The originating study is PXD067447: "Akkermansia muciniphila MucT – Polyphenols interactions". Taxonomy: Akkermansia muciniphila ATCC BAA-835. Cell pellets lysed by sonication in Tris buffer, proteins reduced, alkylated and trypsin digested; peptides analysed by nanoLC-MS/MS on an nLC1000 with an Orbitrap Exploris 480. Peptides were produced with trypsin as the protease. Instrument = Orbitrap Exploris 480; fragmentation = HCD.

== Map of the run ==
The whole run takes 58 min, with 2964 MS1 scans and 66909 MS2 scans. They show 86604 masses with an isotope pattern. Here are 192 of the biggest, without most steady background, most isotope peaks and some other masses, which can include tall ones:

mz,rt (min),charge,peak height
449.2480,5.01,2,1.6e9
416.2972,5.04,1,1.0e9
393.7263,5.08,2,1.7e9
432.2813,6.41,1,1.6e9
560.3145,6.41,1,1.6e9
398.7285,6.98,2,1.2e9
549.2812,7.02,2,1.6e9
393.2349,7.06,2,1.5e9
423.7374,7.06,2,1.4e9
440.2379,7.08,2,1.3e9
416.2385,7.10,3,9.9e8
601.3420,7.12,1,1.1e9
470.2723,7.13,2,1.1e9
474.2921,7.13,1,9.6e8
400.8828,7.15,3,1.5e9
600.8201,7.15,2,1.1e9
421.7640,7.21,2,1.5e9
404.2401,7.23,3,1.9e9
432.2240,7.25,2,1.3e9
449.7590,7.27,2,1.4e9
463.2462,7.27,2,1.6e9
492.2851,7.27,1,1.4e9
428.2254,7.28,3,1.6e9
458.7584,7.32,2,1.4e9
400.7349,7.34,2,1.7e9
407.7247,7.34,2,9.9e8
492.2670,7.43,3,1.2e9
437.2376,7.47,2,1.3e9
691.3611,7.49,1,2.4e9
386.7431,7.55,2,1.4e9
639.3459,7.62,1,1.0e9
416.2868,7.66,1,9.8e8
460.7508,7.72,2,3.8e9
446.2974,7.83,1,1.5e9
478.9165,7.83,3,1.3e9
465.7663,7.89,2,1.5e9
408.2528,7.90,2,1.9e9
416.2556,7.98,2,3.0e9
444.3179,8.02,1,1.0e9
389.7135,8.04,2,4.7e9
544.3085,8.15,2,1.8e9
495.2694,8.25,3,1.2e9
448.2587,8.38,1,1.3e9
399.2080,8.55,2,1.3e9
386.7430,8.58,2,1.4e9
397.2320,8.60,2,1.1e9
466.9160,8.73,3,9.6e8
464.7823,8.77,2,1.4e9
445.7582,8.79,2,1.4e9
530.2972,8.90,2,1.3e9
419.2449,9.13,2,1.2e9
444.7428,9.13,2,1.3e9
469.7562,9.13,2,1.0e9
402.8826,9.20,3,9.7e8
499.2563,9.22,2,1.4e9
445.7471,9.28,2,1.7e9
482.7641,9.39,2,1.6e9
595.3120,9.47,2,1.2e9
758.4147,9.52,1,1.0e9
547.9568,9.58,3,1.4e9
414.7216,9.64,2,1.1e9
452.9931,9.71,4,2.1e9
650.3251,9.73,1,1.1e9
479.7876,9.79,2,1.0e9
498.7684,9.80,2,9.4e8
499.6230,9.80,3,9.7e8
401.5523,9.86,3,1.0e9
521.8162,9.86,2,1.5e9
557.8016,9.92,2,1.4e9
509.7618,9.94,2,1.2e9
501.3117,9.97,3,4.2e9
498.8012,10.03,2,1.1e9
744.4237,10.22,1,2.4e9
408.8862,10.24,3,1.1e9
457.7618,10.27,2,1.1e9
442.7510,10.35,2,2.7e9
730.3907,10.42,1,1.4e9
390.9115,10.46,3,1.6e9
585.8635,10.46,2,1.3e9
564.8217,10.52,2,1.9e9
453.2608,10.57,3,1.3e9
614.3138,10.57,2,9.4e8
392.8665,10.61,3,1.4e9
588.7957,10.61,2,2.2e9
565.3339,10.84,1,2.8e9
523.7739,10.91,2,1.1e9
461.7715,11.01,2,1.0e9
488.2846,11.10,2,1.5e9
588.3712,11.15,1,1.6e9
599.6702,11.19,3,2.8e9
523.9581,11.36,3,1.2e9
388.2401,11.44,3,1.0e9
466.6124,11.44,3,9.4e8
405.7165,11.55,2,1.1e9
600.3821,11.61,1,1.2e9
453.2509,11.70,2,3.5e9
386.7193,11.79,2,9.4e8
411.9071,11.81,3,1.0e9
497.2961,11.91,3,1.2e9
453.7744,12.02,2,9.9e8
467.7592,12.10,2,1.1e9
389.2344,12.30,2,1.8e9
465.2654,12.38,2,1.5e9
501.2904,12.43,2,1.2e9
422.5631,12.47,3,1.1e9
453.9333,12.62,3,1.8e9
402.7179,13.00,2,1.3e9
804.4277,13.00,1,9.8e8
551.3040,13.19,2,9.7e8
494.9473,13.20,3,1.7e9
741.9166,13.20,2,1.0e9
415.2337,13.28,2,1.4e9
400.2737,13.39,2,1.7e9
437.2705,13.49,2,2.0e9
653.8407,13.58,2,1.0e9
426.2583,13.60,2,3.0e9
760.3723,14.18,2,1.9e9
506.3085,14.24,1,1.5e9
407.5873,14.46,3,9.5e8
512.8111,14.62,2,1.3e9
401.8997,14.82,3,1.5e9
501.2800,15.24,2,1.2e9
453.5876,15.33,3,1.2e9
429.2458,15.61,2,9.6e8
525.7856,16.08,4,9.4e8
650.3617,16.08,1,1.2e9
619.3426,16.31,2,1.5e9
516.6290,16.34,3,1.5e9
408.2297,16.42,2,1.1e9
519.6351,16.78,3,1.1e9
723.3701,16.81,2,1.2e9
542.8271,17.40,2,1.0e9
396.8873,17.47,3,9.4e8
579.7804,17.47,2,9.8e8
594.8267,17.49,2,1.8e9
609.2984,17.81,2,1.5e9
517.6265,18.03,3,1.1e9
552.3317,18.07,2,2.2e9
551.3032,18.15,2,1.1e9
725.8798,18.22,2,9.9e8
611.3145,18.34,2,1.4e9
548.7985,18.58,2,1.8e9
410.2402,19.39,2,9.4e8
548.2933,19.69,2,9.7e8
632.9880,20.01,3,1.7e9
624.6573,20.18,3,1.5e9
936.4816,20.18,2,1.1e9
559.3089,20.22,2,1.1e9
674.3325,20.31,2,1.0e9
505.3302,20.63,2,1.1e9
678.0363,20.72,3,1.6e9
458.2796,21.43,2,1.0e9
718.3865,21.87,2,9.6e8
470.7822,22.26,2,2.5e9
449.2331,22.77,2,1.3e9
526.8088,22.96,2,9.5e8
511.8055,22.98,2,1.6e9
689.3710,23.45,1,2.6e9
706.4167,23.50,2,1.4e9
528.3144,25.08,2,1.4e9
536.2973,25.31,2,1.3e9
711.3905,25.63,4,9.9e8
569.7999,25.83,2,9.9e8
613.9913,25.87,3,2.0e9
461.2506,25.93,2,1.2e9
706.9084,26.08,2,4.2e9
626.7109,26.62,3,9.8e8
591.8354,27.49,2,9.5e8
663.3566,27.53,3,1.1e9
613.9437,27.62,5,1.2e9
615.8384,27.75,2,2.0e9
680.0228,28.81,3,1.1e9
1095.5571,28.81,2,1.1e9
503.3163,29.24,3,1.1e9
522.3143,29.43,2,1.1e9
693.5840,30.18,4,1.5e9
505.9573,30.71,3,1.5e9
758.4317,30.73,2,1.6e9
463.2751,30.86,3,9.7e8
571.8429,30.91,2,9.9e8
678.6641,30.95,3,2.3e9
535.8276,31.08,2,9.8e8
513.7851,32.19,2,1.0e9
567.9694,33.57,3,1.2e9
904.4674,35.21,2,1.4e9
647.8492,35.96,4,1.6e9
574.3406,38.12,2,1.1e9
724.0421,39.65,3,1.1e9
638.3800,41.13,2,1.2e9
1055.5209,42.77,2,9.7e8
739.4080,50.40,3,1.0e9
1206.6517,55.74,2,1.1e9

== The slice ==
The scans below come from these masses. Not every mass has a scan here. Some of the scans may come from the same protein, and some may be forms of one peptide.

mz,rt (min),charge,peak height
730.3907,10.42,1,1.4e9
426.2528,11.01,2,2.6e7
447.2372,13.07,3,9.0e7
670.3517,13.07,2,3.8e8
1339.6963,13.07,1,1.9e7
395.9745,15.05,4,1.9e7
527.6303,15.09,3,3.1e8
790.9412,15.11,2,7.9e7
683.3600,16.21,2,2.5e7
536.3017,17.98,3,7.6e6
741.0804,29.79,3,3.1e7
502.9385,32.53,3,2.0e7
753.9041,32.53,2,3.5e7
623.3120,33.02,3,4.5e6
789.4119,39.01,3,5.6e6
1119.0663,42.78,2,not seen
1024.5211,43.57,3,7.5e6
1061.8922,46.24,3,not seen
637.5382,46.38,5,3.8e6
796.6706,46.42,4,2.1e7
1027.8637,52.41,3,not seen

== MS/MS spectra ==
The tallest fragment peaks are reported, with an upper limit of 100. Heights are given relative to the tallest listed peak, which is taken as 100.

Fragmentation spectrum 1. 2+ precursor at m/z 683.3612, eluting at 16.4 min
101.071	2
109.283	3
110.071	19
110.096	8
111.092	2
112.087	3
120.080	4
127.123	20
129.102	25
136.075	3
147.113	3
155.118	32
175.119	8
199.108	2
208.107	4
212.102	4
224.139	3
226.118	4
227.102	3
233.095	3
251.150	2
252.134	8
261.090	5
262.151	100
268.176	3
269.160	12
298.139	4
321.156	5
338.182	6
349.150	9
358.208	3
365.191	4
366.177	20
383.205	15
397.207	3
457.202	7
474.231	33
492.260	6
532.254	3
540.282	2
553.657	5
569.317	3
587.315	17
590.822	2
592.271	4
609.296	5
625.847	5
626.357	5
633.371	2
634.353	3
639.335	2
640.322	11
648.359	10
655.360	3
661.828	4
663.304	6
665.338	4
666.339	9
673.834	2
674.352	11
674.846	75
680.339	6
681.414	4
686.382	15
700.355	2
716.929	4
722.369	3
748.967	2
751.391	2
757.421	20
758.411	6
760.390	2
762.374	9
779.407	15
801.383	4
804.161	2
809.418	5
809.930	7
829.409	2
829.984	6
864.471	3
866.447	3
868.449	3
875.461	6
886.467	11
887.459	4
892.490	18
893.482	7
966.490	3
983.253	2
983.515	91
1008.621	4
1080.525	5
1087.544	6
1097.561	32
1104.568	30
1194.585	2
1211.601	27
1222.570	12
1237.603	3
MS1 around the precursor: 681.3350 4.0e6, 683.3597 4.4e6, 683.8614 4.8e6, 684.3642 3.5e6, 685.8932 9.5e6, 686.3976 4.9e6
Marked peaks:
| m/z | ion |
|---|---|
| 175.119 | y1 +R |
| 262.151 | y2 +S |
| 474.231 | y4 +PD |
| 587.315 | y5 +I |
| 686.382 | y6 +V |
| 757.421 | y7 +A |
| 886.467 | y8 +E |
| 983.515 | y9 +P |
| 492.260 | y9²⁺ |
| 1097.561 | y10 +N |
| 1211.601 | y11 +N |
| 155.118 | b1 +(+26.02)-K |
| 269.160 | b2 +N |
| 383.205 | b3 +N |
| 609.296 | b5 +PE |
| 680.339 | b6 +A |
| 779.407 | b7 +V |
| 892.490 | b8 +I |
| 1104.568 | b10 +PD |
| 457.202 | y4-NH3 |
| 868.449 | y8-H2O |
| 966.490 | y9-NH3 |
| 1080.525 | y10-NH3 |
| 540.282 | y10-H2O²⁺ |
| 1194.585 | y11-NH3 |
| 251.150 | b2-H2O |
| 252.134 | b2-NH3 |
| 365.191 | b3-H2O |
| 366.177 | b3-NH3 |
| 592.271 | b5-NH3 |
| 663.304 | b6-NH3 |
| 762.374 | b7-NH3 |
| 875.461 | b8-NH3 |
| 1087.544 | b10-NH3 |
| 127.123 | a1 |
| 674.352 | precursor-H2O²⁺ |
| 674.846 | precursor-NH3²⁺ |
| 199.108 | int. PE-CO |
| 212.102 | int. NP |
| 227.102 | int. PE |
| 298.139 | int. PEA |
| 397.207 | int. PEAV |
| 112.087 | imm R-NH3 |
Suggested sequence: (+26.02)-KNNPEAVIPDSR
Assignment confidence: 90%

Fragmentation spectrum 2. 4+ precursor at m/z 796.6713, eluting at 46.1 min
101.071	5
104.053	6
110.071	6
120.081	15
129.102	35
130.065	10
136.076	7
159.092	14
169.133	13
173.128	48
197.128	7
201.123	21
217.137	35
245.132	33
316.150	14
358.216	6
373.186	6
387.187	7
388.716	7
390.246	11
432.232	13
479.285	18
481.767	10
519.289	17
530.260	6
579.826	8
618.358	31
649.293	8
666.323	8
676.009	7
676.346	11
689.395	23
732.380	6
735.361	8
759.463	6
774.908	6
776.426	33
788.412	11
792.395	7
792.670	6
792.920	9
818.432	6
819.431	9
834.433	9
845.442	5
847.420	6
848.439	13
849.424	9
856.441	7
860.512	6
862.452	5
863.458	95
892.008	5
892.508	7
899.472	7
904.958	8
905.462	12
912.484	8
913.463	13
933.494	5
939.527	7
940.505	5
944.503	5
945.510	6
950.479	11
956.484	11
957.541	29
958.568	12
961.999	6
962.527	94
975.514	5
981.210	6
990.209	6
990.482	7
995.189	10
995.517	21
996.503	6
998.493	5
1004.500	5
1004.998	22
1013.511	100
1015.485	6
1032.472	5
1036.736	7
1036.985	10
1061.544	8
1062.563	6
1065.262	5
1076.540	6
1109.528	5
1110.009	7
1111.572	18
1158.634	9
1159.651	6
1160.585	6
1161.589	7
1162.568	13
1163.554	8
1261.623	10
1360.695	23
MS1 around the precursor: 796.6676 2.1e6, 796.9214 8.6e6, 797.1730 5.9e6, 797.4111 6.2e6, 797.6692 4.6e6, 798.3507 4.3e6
Marked peaks:
| m/z | ion |
|---|---|
| 390.246 | y3 +SRK |
| 519.289 | y4 +E |
| 618.358 | y5 +V |
| 689.395 | y6 +A |
| 776.426 | y7 +S |
| 388.716 | y7²⁺ |
| 863.458 | y8 +S |
| 432.232 | y8²⁺ |
| 962.527 | y9 +V |
| 481.767 | y9²⁺ |
| 579.826 | y11²⁺ +PV |
| 774.908 | y14²⁺ +FEN |
| 848.439 | y15²⁺ +F |
| 912.484 | y16²⁺ +K |
| 995.189 | y26³⁺ |
| 201.123 | b2 +SL |
| 316.150 | b3 +D |
| 387.187 | b4 +A |
| 819.431 | b7 +YLR |
| 950.479 | b8 +M |
| 1162.568 | b10 +PD |
| 1261.623 | b11 +V |
| 1360.695 | b12 +V |
| 818.432 | b14²⁺ +KF |
| 956.484 | b16²⁺ +FE |
| 1013.511 | b17²⁺ +N |
| 676.009 | b17³⁺ |
| 1111.572 | b19²⁺ +PV |
| 129.102 | y1-H2O |
| 845.442 | y8-H2O |
| 945.510 | y9-NH3 |
| 1004.500 | b17-H2O²⁺ |
| 1004.998 | b17-NH3²⁺ |
| 173.128 | a2 |
| 169.133 | int. PV-CO |
| 197.128 | int. PV |
| 373.186 | int. ESR |
| 104.053 | imm M |
| 120.081 | imm F |
| 136.076 | imm Y |
| 676.346 | b17³⁺ 13C |
| 995.517 | y26³⁺ 13C |
Suggested sequence: SLDAYLRMPDVVKFFENPVVSSAVESRK
Assignment confidence: 99%

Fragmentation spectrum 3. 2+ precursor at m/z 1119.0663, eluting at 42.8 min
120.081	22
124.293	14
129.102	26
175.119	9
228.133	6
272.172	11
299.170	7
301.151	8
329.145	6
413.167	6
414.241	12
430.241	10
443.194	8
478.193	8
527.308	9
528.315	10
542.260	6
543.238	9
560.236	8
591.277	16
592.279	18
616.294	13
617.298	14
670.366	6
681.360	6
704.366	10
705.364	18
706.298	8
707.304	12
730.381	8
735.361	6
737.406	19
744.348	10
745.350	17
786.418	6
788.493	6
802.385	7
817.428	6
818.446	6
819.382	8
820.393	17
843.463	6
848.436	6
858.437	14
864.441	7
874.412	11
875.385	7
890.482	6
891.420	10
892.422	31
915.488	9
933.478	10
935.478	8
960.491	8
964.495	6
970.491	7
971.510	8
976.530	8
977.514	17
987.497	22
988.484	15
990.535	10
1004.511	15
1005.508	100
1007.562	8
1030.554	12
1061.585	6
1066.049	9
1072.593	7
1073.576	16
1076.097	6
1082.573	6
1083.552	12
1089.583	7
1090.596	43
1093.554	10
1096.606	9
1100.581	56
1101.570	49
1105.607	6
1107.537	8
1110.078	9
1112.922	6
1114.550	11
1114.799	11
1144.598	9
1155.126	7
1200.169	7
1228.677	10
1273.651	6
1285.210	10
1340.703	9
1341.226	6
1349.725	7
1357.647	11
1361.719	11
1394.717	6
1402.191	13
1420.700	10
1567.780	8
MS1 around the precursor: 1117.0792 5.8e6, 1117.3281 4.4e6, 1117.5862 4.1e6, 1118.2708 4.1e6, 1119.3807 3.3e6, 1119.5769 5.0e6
Marked peaks:
| m/z | ion |
|---|---|
| 175.119 | y1 +R |
| 735.361 | y7 |
| 1030.554 | y10 +PVV |
| 1144.598 | y11 +N |
| 1273.651 | y12 +E |
| 1420.700 | y13 +F |
| 1567.780 | y14 +F |
| 848.436 | y15²⁺ +K |
| 443.194 | b4 |
| 542.260 | b5 +V |
| 670.366 | b6 +K |
| 817.428 | b7 +F |
| 964.495 | b8 +F |
| 1093.554 | b9 +E |
| 988.484 | b18²⁺ |
| 915.488 | y9-H2O |
| 1110.078 | precursor-H2O²⁺ |
| 120.081 | imm F |
Suggested sequence: MPDVVKFFENPVVSSAVESR
Assignment confidence: 90%

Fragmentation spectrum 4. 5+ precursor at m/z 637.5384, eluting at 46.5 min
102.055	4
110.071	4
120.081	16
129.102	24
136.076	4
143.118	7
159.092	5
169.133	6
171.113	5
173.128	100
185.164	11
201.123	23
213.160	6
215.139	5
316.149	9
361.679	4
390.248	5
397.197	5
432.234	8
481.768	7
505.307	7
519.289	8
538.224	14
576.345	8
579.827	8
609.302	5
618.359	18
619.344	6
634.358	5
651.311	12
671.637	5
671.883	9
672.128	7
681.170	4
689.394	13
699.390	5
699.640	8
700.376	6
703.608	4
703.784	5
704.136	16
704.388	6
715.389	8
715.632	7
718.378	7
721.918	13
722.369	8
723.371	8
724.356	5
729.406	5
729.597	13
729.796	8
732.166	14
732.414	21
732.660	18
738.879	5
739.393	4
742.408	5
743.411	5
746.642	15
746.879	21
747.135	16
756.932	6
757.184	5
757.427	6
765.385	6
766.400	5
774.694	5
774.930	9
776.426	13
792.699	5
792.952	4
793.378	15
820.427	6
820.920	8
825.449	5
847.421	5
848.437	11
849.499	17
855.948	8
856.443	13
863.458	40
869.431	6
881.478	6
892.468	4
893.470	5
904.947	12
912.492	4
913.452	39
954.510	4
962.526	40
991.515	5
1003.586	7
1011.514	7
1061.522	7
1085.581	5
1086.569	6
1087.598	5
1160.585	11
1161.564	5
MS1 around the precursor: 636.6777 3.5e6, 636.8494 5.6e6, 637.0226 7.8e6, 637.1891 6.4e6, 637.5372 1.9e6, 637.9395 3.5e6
The same neutral mass as scan 2, in a different charge state and at about the same time. Recurring here: that scan's y7, y8, y8²⁺, y9, y9²⁺, y11²⁺, y15²⁺ and y16²⁺.
Marked peaks:
| m/z | ion |
|---|---|
| 390.248 | y3 +SRK |
| 519.289 | y4 +E |
| 618.359 | y5 +V |
| 689.394 | y6 +A |
| 776.426 | y7 +S |
| 863.458 | y8 +S |
| 432.234 | y8²⁺ |
| 962.526 | y9 +V |
| 481.768 | y9²⁺ |
| 579.827 | y11²⁺ +PV |
| 848.437 | y15²⁺ |
| 912.492 | y16²⁺ +K |
| 201.123 | b2 +SL |
| 316.149 | b3 +D |
| 129.102 | y1-H2O |
| 173.128 | a2 |
| 102.055 | imm E |
| 120.081 | imm F |
| 136.076 | imm Y |
Suggested sequence: SLDAYLRMPDVVKFFENPVVSSAVESRK
Assignment confidence: 90%

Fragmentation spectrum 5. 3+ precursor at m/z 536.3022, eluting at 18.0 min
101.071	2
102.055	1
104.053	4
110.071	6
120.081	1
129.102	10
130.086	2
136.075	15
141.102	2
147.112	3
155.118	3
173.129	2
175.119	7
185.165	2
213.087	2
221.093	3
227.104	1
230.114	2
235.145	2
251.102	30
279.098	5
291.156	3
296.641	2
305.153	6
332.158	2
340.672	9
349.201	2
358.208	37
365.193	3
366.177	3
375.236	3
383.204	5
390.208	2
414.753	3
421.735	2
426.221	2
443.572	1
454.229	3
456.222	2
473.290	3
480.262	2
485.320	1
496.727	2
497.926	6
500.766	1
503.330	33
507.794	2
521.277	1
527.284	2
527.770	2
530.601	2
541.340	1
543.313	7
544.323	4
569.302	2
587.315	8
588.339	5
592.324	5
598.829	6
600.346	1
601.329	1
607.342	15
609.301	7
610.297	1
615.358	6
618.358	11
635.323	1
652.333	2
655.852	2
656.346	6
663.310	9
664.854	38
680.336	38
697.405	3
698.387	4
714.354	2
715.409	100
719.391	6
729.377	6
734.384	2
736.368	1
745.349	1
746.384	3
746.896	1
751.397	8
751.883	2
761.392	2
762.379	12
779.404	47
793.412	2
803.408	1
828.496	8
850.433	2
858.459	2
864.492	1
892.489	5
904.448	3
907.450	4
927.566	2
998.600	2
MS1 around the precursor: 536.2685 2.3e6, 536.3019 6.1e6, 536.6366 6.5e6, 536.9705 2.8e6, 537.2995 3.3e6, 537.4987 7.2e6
Compared with scan 1, this peptide measures about 241.18 Da heavier. Shared peaks include that scan's b1, b3, b5, b6, b7 and b8. Moved by the same mass: that scan's y2 to 503.330 (y4 here), y4 to 715.409 (y6 here), y5 to 828.496 (y7 here), y6 to 927.566 (y8 here), y7 to 998.600 (y9 here).
Marked peaks:
| m/z | ion |
|---|---|
| 147.112 | y1 +K |
| 503.330 | y4 +SRL |
| 618.358 | y5 +D |
| 715.409 | y6 +P |
| 358.208 | y6²⁺ |
| 828.496 | y7 +I |
| 414.753 | y7²⁺ |
| 927.566 | y8 +V |
| 998.600 | y9 +A |
| 155.118 | b1 +(+26.02)-K |
| 383.204 | b3 +NN |
| 480.262 | b4 +P |
| 609.301 | b5 +E |
| 305.153 | b5²⁺ |
| 680.336 | b6 +A |
| 340.672 | b6²⁺ |
| 779.404 | b7 +V |
| 390.208 | b7²⁺ |
| 892.489 | b8 +I |
| 129.102 | y1-H2O |
| 130.086 | y1-NH3 |
| 485.320 | y4-H2O |
| 600.346 | y5-H2O |
| 601.329 | y5-NH3 |
| 697.405 | y6-H2O |
| 698.387 | y6-NH3 |
| 349.201 | y6-H2O²⁺ |
| 365.193 | b3-H2O |
| 366.177 | b3-NH3 |
| 296.641 | b5-NH3²⁺ |
| 663.310 | b6-NH3 |
| 332.158 | b6-NH3²⁺ |
| 761.392 | b7-H2O |
| 762.379 | b7-NH3 |
| 864.492 | a8 |
| 213.087 | int. PD |
| 227.104 | int. PE |
| 456.222 | int. PDSR |
| 569.302 | int. PDSRL |
| 607.342 | int. PEAVIP |
| 102.055 | imm E |
Suggested sequence: (+26.02)-KNNPEAVIPDSRLK
Assignment confidence: 85%

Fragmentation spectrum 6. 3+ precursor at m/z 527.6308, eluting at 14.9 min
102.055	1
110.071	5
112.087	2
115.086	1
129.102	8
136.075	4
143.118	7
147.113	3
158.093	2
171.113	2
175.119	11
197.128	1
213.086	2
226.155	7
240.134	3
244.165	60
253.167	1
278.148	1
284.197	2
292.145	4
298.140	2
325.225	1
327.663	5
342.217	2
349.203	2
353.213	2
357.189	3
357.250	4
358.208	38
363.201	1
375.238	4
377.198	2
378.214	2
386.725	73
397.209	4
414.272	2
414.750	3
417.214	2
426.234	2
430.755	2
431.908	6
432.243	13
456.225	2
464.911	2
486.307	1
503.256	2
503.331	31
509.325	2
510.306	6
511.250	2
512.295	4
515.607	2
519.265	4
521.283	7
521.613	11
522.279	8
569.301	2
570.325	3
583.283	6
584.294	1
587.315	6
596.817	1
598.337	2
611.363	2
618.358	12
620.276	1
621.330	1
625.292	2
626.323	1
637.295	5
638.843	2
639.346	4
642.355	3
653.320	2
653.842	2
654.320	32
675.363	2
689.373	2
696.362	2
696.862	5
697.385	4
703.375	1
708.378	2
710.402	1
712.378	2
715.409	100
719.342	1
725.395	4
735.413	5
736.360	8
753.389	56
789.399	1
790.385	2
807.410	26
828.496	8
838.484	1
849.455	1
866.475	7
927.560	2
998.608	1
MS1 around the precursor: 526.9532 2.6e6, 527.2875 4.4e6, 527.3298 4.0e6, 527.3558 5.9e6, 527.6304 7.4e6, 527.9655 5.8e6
Against scan 5, the neutral mass is about 26.01 Da lighter. Shared peaks include that scan's y4, y5, y6, y6²⁺, y7, y7²⁺, y8 and y9. Moved by the same mass, divided by the ion's charge: scan 5's b3 to 357.189, b5 to 583.283, b5²⁺ to 292.145, b6 to 654.320, b6²⁺ to 327.663.
Marked peaks:
| m/z | ion |
|---|---|
| 147.113 | y1 +K |
| 503.331 | y4 +SRL |
| 618.358 | y5 +D |
| 715.409 | y6 +P |
| 358.208 | y6²⁺ |
| 828.496 | y7 +I |
| 414.750 | y7²⁺ |
| 927.560 | y8 +V |
| 998.608 | y9 +A |
| 357.189 | b3 +KNN |
| 583.283 | b5 +PE |
| 292.145 | b5²⁺ |
| 654.320 | b6 +A |
| 327.663 | b6²⁺ |
| 753.389 | b7 +V |
| 377.198 | b7²⁺ |
| 866.475 | b8 +I |
| 129.102 | y1-H2O |
| 486.307 | y4-NH3 |
| 349.203 | y6-H2O²⁺ |
| 637.295 | b6-NH3 |
| 736.360 | b7-NH3 |
| 626.323 | a6 |
| 725.395 | a7 |
| 838.484 | a8 |
| 143.118 | int. AV-CO |
| 171.113 | int. AV |
| 213.086 | int. PD |
| 284.197 | int. AVI |
| 298.140 | int. PEA |
| 397.209 | int. PEAV |
| 569.301 | int. PDSRL |
| 102.055 | imm E |
| 112.087 | imm R-NH3 |
Suggested sequence: KNNPEAVIPDSRLK
Assignment confidence: 99%

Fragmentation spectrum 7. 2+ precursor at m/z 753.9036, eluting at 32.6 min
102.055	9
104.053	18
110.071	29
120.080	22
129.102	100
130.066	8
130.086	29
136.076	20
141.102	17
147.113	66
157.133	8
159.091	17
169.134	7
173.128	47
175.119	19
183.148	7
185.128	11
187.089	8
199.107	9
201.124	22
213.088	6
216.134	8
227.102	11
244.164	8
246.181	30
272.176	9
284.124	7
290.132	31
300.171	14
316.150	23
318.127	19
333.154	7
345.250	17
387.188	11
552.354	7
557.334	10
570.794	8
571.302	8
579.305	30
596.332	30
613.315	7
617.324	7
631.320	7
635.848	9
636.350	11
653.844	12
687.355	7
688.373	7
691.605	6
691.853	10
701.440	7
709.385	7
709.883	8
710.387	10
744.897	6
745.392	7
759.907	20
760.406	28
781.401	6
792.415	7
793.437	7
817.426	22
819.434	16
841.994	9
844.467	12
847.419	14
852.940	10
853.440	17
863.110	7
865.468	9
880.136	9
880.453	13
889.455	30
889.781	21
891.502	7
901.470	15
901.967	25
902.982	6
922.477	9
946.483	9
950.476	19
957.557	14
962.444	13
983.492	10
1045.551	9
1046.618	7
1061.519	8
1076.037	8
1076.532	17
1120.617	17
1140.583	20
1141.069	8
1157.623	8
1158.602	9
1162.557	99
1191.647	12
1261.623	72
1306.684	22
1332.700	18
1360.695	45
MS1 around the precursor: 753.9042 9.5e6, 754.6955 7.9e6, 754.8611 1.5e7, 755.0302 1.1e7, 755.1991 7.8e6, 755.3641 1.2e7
Against scan 2, the neutral mass is about 1676.86 Da lighter. The peaks in common include that scan's b2, b3, b4, b7, b8, b10, b11 and b12.
Marked peaks:
| m/z | ion |
|---|---|
| 147.113 | y1 +K |
| 246.181 | y2 +V |
| 345.250 | y3 +V |
| 557.334 | y5 +PD |
| 688.373 | y6 +M |
| 844.467 | y7 +R |
| 957.557 | y8 +L |
| 1120.617 | y9 +Y |
| 1191.647 | y10 +A |
| 596.332 | y10²⁺ |
| 1306.684 | y11 +D |
| 653.844 | y11²⁺ |
| 710.387 | y12²⁺ +L |
| 201.124 | b2 +SL |
| 316.150 | b3 +D |
| 387.188 | b4 +A |
| 819.434 | b7 +YLR |
| 950.476 | b8 +M |
| 1162.557 | b10 +PD |
| 1261.623 | b11 +V |
| 631.320 | b11²⁺ |
| 1360.695 | b12 +V |
| 129.102 | y1-H2O |
| 130.086 | y1-NH3 |
| 173.128 | a2 |
| 922.477 | a8 |
| 1332.700 | a12 |
| 744.897 | precursor-H2O²⁺ |
| 745.392 | precursor-NH3²⁺ |
| 213.088 | int. PD |
| 104.053 | imm M |
| 136.076 | imm Y |
Suggested sequence: SLDAYLRMPDVVK
Assignment confidence: 99%

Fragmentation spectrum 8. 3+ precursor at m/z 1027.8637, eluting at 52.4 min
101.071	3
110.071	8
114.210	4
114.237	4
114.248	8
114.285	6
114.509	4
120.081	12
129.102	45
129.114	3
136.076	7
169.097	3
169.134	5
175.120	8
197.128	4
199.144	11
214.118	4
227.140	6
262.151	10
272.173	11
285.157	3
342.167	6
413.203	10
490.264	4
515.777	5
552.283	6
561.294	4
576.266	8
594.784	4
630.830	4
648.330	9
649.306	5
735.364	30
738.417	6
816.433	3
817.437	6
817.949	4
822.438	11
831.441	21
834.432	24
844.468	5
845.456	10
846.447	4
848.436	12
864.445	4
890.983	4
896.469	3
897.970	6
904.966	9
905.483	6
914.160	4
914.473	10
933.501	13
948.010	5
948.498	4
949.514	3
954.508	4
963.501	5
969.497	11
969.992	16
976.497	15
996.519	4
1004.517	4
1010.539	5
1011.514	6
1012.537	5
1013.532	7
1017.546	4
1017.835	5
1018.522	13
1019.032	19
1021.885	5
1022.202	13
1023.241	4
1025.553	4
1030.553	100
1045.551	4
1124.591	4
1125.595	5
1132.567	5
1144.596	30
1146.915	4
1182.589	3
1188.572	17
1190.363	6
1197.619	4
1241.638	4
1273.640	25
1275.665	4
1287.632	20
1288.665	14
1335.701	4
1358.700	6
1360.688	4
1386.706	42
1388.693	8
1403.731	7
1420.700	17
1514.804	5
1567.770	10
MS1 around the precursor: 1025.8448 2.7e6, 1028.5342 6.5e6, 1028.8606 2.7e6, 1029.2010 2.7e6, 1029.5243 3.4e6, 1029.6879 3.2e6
Relative to scan 3, this peptide measures about 844.45 Da heavier. Shared peaks include scan 3's y1, y7, y10, y11, y12, y13, y14 and y15²⁺. Shifted by that mass: that scan's b4 to 1287.632 (b11 here), b5 to 1386.706 (b12 here), b6 to 1514.804 (b13 here).
Marked peaks:
| m/z | ion |
|---|---|
| 175.120 | y1 +R |
| 262.151 | y2 +S |
| 490.264 | y4 +VE |
| 561.294 | y5 +A |
| 648.330 | y6 +S |
| 735.364 | y7 +S |
| 834.432 | y8 +V |
| 933.501 | y9 +V |
| 1030.553 | y10 +P |
| 515.777 | y10²⁺ |
| 1144.596 | y11 +N |
| 1273.640 | y12 +E |
| 1420.700 | y13 +F |
| 1567.770 | y14 +F |
| 848.436 | y15²⁺ +K |
| 897.970 | y16²⁺ +V |
| 227.140 | b2 +(+26.02)-SL |
| 342.167 | b3 +D |
| 413.203 | b4 +A |
| 576.266 | b5 +Y |
| 845.456 | b7 +LR |
| 976.497 | b8 +M |
| 1188.572 | b10 +PD |
| 594.784 | b10²⁺ |
| 1287.632 | b11 +V |
| 1386.706 | b12 +V |
| 1514.804 | b13 +K |
| 831.441 | b14²⁺ +F |
| 904.966 | b15²⁺ +F |
| 969.497 | b16²⁺ +E |
| 1124.591 | b19²⁺ +NPV |
| 816.433 | y8-H2O |
| 1012.537 | y10-H2O |
| 1013.532 | y10-NH3 |
| 996.519 | y18-NH3²⁺ |
| 822.438 | b14-H2O²⁺ |
| 896.469 | b15-NH3²⁺ |
| 199.144 | a2 |
| 948.498 | a8 |
| 1022.202 | precursor-NH3³⁺ |
| 169.134 | int. PV-CO |
| 197.128 | int. PV |
| 552.283 | int. KFFE |
| 120.081 | imm F |
| 129.114 | imm R |
| 136.076 | imm Y |
| 969.992 | b16²⁺ 13C |
Suggested sequence: (+26.02)-SLDAYLRMPDVVKFFENPVVSSAVESR
Assignment confidence: 85%

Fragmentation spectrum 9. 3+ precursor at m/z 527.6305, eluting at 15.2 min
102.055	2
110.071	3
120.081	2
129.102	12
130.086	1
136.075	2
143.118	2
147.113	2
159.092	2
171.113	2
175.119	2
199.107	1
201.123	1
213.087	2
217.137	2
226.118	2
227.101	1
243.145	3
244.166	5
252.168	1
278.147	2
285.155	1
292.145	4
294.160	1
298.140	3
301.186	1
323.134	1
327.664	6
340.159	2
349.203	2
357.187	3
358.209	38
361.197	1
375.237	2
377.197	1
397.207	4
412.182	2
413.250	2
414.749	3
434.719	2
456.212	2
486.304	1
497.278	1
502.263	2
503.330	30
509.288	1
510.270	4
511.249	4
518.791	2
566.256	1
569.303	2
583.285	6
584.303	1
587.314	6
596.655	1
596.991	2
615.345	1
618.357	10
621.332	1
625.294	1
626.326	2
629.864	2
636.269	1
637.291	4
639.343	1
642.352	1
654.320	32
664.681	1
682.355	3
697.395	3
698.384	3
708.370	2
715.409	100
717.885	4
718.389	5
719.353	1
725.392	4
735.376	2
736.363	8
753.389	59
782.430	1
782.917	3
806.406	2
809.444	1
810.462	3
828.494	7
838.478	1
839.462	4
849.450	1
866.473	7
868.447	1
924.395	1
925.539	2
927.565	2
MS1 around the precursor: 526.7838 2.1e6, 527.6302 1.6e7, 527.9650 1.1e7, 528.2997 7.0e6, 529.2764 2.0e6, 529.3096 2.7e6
The same precursor as scan 6 and at about the same time. The peaks in common include scan 6's y1, y4, y5, y6, y6²⁺, y7, y7²⁺ and y8.
Marked peaks:
| m/z | ion |
|---|---|
| 147.113 | y1 +K |
| 503.330 | y4 +SRL |
| 252.168 | y4²⁺ |
| 618.357 | y5 +D |
| 715.409 | y6 +P |
| 358.209 | y6²⁺ |
| 828.494 | y7 +I |
| 414.749 | y7²⁺ |
| 927.565 | y8 +V |
| 243.145 | b2 +KN |
| 357.187 | b3 +N |
| 583.285 | b5 +PE |
| 292.145 | b5²⁺ |
| 654.320 | b6 +A |
| 327.664 | b6²⁺ |
| 753.389 | b7 +V |
| 377.197 | b7²⁺ |
| 866.473 | b8 +I |
| 717.885 | b13²⁺ |
| 129.102 | y1-H2O |
| 130.086 | y1-NH3 |
| 486.304 | y4-NH3 |
| 697.395 | y6-H2O |
| 698.384 | y6-NH3 |
| 349.203 | y6-H2O²⁺ |
| 226.118 | b2-NH3 |
| 340.159 | b3-NH3 |
| 566.256 | b5-NH3 |
| 637.291 | b6-NH3 |
| 735.376 | b7-H2O |
| 736.363 | b7-NH3 |
| 849.450 | b8-NH3 |
| 626.326 | a6 |
| 725.392 | a7 |
| 838.478 | a8 |
| 143.118 | int. AV-CO |
| 171.113 | int. AV |
| 199.107 | int. PE-CO |
| 213.087 | int. PD |
| 227.101 | int. PE |
| 298.140 | int. PEA |
| 397.207 | int. PEAV |
| 412.182 | int. NPEA |
| 569.303 | int. PDSRL |
| 102.055 | imm E |
| 718.389 | b13²⁺ 13C |
Suggested sequence: KNNPEAVIPDSRLK
Assignment confidence: 99%

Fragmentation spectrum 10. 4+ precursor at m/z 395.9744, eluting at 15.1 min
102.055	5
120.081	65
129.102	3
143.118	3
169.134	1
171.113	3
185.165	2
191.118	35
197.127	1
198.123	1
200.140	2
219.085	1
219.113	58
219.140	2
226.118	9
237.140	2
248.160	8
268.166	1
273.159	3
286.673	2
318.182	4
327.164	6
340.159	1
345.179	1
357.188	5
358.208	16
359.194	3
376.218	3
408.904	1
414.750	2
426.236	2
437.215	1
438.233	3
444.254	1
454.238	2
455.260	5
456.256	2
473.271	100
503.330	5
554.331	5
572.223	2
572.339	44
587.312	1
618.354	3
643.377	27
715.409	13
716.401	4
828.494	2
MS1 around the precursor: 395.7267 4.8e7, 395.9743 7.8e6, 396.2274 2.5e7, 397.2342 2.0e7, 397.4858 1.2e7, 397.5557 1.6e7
The same neutral mass as scan 9, in a different charge state and at about the same time. Recurring here: scan 9's b3, y4, y5, y6, y6²⁺, y7 and y7²⁺.
Marked peaks:
| m/z | ion |
|---|---|
| 503.330 | y4 |
| 618.354 | y5 +D |
| 715.409 | y6 +P |
| 358.208 | y6²⁺ |
| 828.494 | y7 +I |
| 414.750 | y7²⁺ |
| 408.904 | y11³⁺ |
| 357.188 | b3 +KNN |
| 454.238 | b4 +P |
| 129.102 | y1-H2O |
| 200.140 | y3-NH3²⁺ |
| 226.118 | b2-NH3 |
| 340.159 | b3-NH3 |
| 437.215 | b4-NH3 |
| 219.113 | b4-NH3²⁺ |
| 102.055 | imm E |
Suggested sequence: KNNPEAVIPDSRLK
Assignment confidence: 90%
Probably co-isolated: FAVPQTK (2+), giving y2 248.160, b3 318.182, y3 376.218, y4 473.271, y5 572.339, y6 643.377

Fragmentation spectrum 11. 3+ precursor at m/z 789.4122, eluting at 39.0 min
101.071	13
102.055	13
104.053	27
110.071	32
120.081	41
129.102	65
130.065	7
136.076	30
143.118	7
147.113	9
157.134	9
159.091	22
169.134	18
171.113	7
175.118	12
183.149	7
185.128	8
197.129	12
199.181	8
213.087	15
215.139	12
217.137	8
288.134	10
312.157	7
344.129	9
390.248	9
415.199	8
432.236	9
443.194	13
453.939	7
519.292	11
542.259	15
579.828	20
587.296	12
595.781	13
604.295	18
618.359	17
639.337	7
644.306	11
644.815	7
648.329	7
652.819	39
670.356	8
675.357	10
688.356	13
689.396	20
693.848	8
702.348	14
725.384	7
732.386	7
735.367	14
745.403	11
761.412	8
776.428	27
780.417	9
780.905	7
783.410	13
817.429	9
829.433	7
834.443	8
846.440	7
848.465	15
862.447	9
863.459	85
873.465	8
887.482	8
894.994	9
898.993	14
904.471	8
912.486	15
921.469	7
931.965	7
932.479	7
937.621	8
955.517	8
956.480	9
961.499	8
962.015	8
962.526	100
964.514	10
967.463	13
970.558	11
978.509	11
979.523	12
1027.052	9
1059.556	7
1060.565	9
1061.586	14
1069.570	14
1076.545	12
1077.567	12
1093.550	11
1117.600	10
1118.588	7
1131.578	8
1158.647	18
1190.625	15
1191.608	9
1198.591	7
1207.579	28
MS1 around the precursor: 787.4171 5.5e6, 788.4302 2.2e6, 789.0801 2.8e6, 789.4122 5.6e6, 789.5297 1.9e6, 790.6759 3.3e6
Marked peaks:
| m/z | ion |
|---|---|
| 147.113 | y1 +K |
| 390.248 | y3 +SR |
| 519.292 | y4 +E |
| 618.359 | y5 +V |
| 689.396 | y6 +A |
| 776.428 | y7 +S |
| 863.459 | y8 +S |
| 432.236 | y8²⁺ |
| 962.526 | y9 +V |
| 1061.586 | y10 +V |
| 1158.647 | y11 +P |
| 579.828 | y11²⁺ |
| 912.486 | y16²⁺ |
| 962.015 | y17²⁺ +V |
| 1117.600 | y20²⁺ +PDV |
| 745.403 | y20³⁺ |
| 344.129 | b3 +MPD |
| 443.194 | b4 +V |
| 542.259 | b5 +V |
| 670.356 | b6 +K |
| 817.429 | b7 +F |
| 964.514 | b8 +F |
| 1093.550 | b9 +E |
| 1207.579 | b10 +N |
| 604.295 | b10²⁺ |
| 652.819 | b11²⁺ +P |
| 702.348 | b12²⁺ +V |
| 129.102 | y1-H2O |
| 846.440 | y8-NH3 |
| 1060.565 | y19-NH3²⁺ |
| 595.781 | b10-NH3²⁺ |
| 644.306 | b11-NH3²⁺ |
| 693.848 | b12-NH3²⁺ |
| 415.199 | a4 |
| 783.410 | precursor-NH3³⁺ |
| 143.118 | int. AV-CO |
| 169.134 | int. PV-CO |
| 171.113 | int. AV |
| 197.129 | int. PV |
| 213.087 | int. PD |
| 312.157 | int. PDV |
| 102.055 | imm E |
| 104.053 | imm M |
| 120.081 | imm F |
Suggested sequence: MPDVVKFFENPVVSSAVESRK via the M+1 peak
Assignment confidence: 99%

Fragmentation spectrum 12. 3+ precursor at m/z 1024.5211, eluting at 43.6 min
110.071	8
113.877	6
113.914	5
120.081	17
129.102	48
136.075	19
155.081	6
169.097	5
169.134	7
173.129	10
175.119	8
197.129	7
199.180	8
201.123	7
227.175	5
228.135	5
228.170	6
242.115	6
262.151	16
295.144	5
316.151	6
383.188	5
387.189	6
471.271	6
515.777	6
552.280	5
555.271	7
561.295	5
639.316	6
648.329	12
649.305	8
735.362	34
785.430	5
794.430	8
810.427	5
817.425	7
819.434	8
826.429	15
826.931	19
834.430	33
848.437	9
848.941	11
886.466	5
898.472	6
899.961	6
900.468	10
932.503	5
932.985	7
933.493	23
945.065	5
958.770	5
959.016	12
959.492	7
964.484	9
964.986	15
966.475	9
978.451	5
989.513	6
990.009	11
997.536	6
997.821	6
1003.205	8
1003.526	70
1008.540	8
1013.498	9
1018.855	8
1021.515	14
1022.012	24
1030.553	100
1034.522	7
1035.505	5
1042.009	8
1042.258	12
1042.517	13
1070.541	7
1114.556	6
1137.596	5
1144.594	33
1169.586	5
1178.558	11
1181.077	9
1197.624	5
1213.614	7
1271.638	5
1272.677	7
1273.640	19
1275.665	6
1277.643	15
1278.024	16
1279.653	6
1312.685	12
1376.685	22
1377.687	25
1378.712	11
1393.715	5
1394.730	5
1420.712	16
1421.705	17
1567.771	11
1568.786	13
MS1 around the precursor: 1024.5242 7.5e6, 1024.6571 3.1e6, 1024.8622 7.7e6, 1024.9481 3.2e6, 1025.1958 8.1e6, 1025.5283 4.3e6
Relative to scan 8, this peptide measures about 10.03 Da lighter. Shared peaks include scan 8's y9, y10, y10²⁺, y11, y12, y13, y14 and y15²⁺. Moved by the same mass, divided by the ion's charge: scan 8's b8 to 966.475, b10 to 1178.558, b12 to 1376.685, b14²⁺ to 826.429, b15²⁺ to 899.961.
Marked peaks:
| m/z | ion |
|---|---|
| 175.119 | y1 +R |
| 262.151 | y2 +S |
| 561.295 | y5 +AVE |
| 648.329 | y6 +S |
| 735.362 | y7 +S |
| 834.430 | y8 +V |
| 933.493 | y9 +V |
| 1030.553 | y10 +P |
| 515.777 | y10²⁺ |
| 1144.594 | y11 +N |
| 1273.640 | y12 +E |
| 1420.712 | y13 +F |
| 1567.771 | y14 +F |
| 848.437 | y15²⁺ +K |
| 1378.712 | y24²⁺ |
| 201.123 | b2 +SL |
| 316.151 | b3 +D |
| 387.189 | b4 +A |
| 819.434 | b7 +YLR |
| 966.475 | b8 +M(+15.99) |
| 1178.558 | b10 +PD |
| 639.316 | b11²⁺ +V |
| 1376.685 | b12 +V |
| 826.429 | b14²⁺ +KF |
| 899.961 | b15²⁺ +F |
| 964.484 | b16²⁺ +E |
| 1021.515 | b17²⁺ +N |
| 1114.556 | b10-CH4SO |
| 1213.614 | b11-CH4SO |
| 1312.685 | b12-CH4SO |
| 817.425 | b14-H2O²⁺ |
| 173.129 | a2 |
| 1018.855 | precursor-NH3³⁺ |
| 169.134 | int. PV-CO |
| 197.129 | int. PV |
| 228.170 | int. VK |
| 295.144 | int. FF |
| 552.280 | int. KFFE |
| 120.081 | imm F |
| 136.075 | imm Y |
| 826.931 | b14²⁺ 13C |
| 848.941 | y15²⁺ 13C |
| 900.468 | b15²⁺ 13C |
| 964.986 | b16²⁺ 13C |
| 1022.012 | b17²⁺ 13C |
| 1377.687 | b12 13C |
| 1421.705 | y13 13C |
| 1568.786 | y14 13C |
Suggested sequence: SLDAYLRM(+15.99)PDVVKFFENPVVSSAVESR
Assignment confidence: 99%

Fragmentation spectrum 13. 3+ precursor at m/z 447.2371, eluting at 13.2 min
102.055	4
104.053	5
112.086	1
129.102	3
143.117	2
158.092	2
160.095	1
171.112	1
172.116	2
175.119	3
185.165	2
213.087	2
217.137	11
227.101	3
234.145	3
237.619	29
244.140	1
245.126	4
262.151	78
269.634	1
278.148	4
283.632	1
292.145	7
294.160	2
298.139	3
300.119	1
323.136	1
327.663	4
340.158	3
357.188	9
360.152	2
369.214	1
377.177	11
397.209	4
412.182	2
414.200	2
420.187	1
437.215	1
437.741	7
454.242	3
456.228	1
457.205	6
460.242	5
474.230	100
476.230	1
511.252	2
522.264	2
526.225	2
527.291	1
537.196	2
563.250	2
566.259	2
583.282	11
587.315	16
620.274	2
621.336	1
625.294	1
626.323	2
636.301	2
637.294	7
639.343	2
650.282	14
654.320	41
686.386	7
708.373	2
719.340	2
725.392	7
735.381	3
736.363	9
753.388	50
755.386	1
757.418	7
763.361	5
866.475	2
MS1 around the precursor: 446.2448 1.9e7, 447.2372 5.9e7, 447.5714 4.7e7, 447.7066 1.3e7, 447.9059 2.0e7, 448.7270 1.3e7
Against scan 1, the neutral mass is about 26.02 Da lighter. Shared peaks include scan 1's y1, y2, y4, y5, y6 and y7. Shifted by that mass: scan 1's b3 to 357.188, b5 to 583.282, b6 to 654.320, b7 to 753.388, b8 to 866.475.
Marked peaks:
| m/z | ion |
|---|---|
| 175.119 | y1 +R |
| 262.151 | y2 +S |
| 377.177 | y3 +D |
| 474.230 | y4 +P |
| 237.619 | y4²⁺ |
| 587.315 | y5 +I |
| 294.160 | y5²⁺ |
| 686.386 | y6 +V |
| 757.418 | y7 +A |
| 357.188 | b3 +KNN |
| 454.242 | b4 +P |
| 583.282 | b5 +E |
| 292.145 | b5²⁺ |
| 654.320 | b6 +A |
| 327.663 | b6²⁺ |
| 753.388 | b7 +V |
| 866.475 | b8 +I |
| 158.092 | y1-NH3 |
| 244.140 | y2-H2O |
| 245.126 | y2-NH3 |
| 360.152 | y3-NH3 |
| 457.205 | y4-NH3 |
| 340.158 | b3-NH3 |
| 437.215 | b4-NH3 |
| 566.259 | b5-NH3 |
| 283.632 | b5-NH3²⁺ |
| 637.294 | b6-NH3 |
| 735.381 | b7-H2O |
| 736.363 | b7-NH3 |
| 626.323 | a6 |
| 725.392 | a7 |
| 143.117 | int. AV-CO |
| 171.112 | int. AV |
| 213.087 | int. PD |
| 227.101 | int. PE |
| 298.139 | int. PEA |
| 300.119 | int. PDS |
| 397.209 | int. PEAV |
| 412.182 | int. NPEA |
| 102.055 | imm E |
| 112.086 | imm R-NH3 |
Suggested sequence: KNNPEAVIPDSR
Assignment confidence: 99%
Probably co-isolated: MLSCPESK (2+), giving y2 234.145, y4 460.242, y5 563.250, y6 650.282, y7 763.361

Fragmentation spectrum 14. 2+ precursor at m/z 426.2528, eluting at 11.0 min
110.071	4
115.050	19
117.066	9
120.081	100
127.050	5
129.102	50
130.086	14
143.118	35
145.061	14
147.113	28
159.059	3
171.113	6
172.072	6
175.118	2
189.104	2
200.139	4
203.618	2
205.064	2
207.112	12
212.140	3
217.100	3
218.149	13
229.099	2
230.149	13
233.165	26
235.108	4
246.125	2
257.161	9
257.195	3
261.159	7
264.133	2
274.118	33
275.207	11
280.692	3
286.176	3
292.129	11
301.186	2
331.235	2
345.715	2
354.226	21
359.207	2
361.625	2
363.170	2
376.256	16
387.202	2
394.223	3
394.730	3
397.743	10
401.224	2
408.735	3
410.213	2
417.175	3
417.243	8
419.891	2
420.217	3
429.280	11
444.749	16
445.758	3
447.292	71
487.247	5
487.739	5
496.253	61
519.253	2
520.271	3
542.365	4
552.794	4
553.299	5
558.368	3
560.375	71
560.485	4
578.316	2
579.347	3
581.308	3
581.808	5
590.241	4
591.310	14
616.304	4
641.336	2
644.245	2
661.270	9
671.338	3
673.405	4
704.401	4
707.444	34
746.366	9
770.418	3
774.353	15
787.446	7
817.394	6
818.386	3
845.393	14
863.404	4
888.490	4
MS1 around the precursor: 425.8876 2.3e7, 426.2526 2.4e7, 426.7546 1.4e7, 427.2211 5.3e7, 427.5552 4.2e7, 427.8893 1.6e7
Marked peaks:
| m/z | ion |
|---|---|
| 147.113 | y1 +K |
| 275.207 | y2 +K |
| 376.256 | y3 +T |
| 447.292 | y4 +A |
| 560.375 | y5 +L |
| 280.692 | y5²⁺ |
| 707.444 | y6 +F |
| 354.226 | y6²⁺ |
| 397.743 | y7²⁺ +S |
| 145.061 | b2 +GS |
| 292.129 | b3 +F |
| 129.102 | y1-H2O |
| 130.086 | y1-NH3 |
| 257.195 | y2-H2O |
| 429.280 | y4-H2O |
| 542.365 | y5-H2O |
| 345.715 | y6-NH3²⁺ |
| 127.050 | b2-H2O |
| 274.118 | b3-H2O |
| 387.202 | b4-H2O |
| 117.066 | a2 |
| 264.133 | a3 |
| 417.243 | precursor-H2O²⁺ |
| 207.112 | int. SF-CO |
| 212.140 | int. TK-H2O |
| 230.149 | int. TK |
| 233.165 | int. FL-CO |
| 235.108 | int. SF |
| 261.159 | int. FL |
| 286.176 | int. LAT |
| 301.186 | int. ATK |
| 120.081 | imm F |
Suggested sequence: GSFLATKK
Assignment confidence: 99%

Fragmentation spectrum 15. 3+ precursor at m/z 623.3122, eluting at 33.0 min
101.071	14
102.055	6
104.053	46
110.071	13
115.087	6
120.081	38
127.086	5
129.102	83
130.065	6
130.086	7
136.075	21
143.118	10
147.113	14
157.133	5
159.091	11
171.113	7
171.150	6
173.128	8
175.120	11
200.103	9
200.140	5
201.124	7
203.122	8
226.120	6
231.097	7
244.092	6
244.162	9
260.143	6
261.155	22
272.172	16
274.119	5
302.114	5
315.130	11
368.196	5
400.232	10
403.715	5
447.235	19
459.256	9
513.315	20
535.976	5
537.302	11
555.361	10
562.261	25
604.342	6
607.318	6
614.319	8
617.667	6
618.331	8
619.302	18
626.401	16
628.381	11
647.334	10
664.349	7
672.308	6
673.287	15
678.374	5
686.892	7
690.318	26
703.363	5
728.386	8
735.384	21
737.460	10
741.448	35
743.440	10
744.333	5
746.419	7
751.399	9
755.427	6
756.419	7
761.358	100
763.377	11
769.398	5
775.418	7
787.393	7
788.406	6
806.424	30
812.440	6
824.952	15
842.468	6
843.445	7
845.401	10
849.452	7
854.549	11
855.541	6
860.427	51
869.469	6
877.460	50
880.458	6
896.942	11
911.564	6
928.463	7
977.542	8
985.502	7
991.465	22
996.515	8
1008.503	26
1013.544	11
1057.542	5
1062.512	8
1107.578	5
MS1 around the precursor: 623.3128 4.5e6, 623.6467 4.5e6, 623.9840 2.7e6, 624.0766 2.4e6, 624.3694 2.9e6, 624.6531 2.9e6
Marked peaks:
| m/z | ion |
|---|---|
| 147.113 | y1 +K |
| 261.155 | y2 +N |
| 447.235 | y3 +W |
| 562.261 | y4 +D |
| 690.318 | y5 +Q |
| 761.358 | y6 +A |
| 860.427 | y7 +V |
| 991.465 | y8 +M |
| 1062.512 | y9 +A |
| 260.143 | b2 +MK |
| 664.349 | b6 |
| 735.384 | b7 +A |
| 368.196 | b7²⁺ |
| 806.424 | b8 +A |
| 403.715 | b8²⁺ |
| 877.460 | b9 +A |
| 1008.503 | b10 +M |
| 1107.578 | b11 +V |
| 129.102 | y1-H2O |
| 130.086 | y1-NH3 |
| 672.308 | y5-H2O |
| 744.333 | y6-NH3 |
| 788.406 | b8-H2O |
| 143.118 | int. LG-CO |
| 171.113 | int. LG |
| 200.103 | int. AQ |
| 244.092 | int. QD |
| 274.119 | int. DW-CO |
| 302.114 | int. DW |
| 315.130 | int. AQD |
| 101.071 | imm Q |
| 104.053 | imm M |
| 136.075 | imm Y |
| 159.091 | imm W |
Suggested sequence: MKYALGAAAMVAQDWNK
Assignment confidence: 99%

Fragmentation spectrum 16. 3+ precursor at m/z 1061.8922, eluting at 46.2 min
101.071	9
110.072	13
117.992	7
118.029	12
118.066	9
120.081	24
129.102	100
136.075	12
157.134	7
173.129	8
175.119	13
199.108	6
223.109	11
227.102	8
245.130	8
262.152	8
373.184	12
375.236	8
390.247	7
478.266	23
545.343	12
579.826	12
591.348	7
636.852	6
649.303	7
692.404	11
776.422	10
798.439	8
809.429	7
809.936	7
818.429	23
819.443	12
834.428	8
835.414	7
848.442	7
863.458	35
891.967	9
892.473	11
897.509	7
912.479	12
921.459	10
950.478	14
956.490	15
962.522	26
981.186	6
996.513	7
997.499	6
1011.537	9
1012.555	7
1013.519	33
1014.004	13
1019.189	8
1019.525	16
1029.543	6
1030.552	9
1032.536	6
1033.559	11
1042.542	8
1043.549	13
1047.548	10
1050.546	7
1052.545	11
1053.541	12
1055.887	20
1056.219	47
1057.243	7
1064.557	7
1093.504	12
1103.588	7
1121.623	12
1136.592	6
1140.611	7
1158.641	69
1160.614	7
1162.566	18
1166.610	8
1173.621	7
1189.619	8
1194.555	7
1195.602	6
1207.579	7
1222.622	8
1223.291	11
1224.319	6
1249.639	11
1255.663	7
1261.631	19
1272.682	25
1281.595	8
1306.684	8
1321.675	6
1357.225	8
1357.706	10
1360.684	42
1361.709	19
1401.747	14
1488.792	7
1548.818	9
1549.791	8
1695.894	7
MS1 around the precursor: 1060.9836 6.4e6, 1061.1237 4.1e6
The same neutral mass as scan 4, in a different charge state and at about the same time. Shared peaks include scan 4's y3, y7, y8, y9, y11²⁺, y15²⁺ and y16²⁺.
Marked peaks:
| m/z | ion |
|---|---|
| 390.247 | y3 +SRK |
| 776.422 | y7 |
| 863.458 | y8 +S |
| 962.522 | y9 +V |
| 1158.641 | y11 +PV |
| 579.826 | y11²⁺ |
| 1272.682 | y12 +N |
| 636.852 | y12²⁺ |
| 1401.747 | y13 +E |
| 1548.818 | y14 +F |
| 1695.894 | y15 +F |
| 848.442 | y15²⁺ |
| 912.479 | y16²⁺ +K |
| 1011.537 | y18²⁺ +VV |
| 819.443 | b7 |
| 950.478 | b8 +M |
| 1047.548 | b9 +P |
| 1162.566 | b10 +D |
| 1261.631 | b11 +V |
| 1360.684 | b12 +V |
| 1488.792 | b13 +K |
| 818.429 | b14²⁺ +F |
| 891.967 | b15²⁺ +F |
| 956.490 | b16²⁺ +E |
| 1013.519 | b17²⁺ +N |
| 129.102 | y1-H2O |
| 1255.663 | y12-NH3 |
| 809.429 | b14-H2O²⁺ |
| 1053.541 | b18-NH3²⁺ |
| 1195.602 | b21-H2O²⁺ |
| 173.129 | a2 |
| 1055.887 | precursor-H2O³⁺ |
| 1056.219 | precursor-NH3³⁺ |
| 373.184 | int. ESR |
| 120.081 | imm F |
| 136.075 | imm Y |
| 809.936 | b14-H2O²⁺ 13C |
| 892.473 | b15²⁺ 13C |
Suggested sequence: SLDAYLRMPDVVKFFENPVVSSAVESRK
Assignment confidence: 99%

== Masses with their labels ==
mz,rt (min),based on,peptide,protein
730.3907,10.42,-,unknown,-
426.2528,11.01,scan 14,GSFLATKK,Tetratricopeptide repeat protein (B2UP11)
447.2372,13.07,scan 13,KNNPEAVIPDSR,Tetratricopeptide repeat protein (B2UP11)
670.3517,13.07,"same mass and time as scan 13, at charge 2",KNNPEAVIPDSR,Tetratricopeptide repeat protein (B2UP11)
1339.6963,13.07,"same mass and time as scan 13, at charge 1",KNNPEAVIPDSR,Tetratricopeptide repeat protein (B2UP11)
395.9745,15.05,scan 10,KNNPEAVIPDSRLK,Tetratricopeptide repeat protein (B2UP11)
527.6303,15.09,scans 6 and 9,KNNPEAVIPDSRLK,Tetratricopeptide repeat protein (B2UP11)
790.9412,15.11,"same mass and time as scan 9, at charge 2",KNNPEAVIPDSRLK,Tetratricopeptide repeat protein (B2UP11)
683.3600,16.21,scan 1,(+26.02)-KNNPEAVIPDSR,Tetratricopeptide repeat protein (B2UP11)
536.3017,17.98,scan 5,(+26.02)-KNNPEAVIPDSRLK,Tetratricopeptide repeat protein (B2UP11)
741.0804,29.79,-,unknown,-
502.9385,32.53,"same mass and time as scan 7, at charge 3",SLDAYLRMPDVVK,Tetratricopeptide repeat protein (B2UP11)
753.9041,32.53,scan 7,SLDAYLRMPDVVK,Tetratricopeptide repeat protein (B2UP11)
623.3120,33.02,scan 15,MKYALGAAAMVAQDWNK,Tetratricopeptide repeat protein (B2UP11)
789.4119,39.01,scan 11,MPDVVKFFENPVVSSAVESRK via the M+1 peak,Tetratricopeptide repeat protein (B2UP11)
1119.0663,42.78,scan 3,MPDVVKFFENPVVSSAVESR,Tetratricopeptide repeat protein (B2UP11)
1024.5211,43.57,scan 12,SLDAYLRM(+15.99)PDVVKFFENPVVSSAVESR,Tetratricopeptide repeat protein (B2UP11)
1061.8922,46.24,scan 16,SLDAYLRMPDVVKFFENPVVSSAVESRK,Tetratricopeptide repeat protein (B2UP11)
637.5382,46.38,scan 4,SLDAYLRMPDVVKFFENPVVSSAVESRK,Tetratricopeptide repeat protein (B2UP11)
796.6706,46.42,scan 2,SLDAYLRMPDVVKFFENPVVSSAVESRK,Tetratricopeptide repeat protein (B2UP11)
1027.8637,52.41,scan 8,(+26.02)-SLDAYLRMPDVVKFFENPVVSSAVESR,Tetratricopeptide repeat protein (B2UP11)

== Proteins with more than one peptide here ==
- Scans 1, 2, 3, 4, 5, 6, 7, 8, 9, 10, 11, 12, 13, 14, 15 and 16: 9 peptides of Tetratricopeptide repeat protein (Amuc_0543, B2UP11). These scans cover residues 181-188, 198-214 and 241-281 of its 340 residues.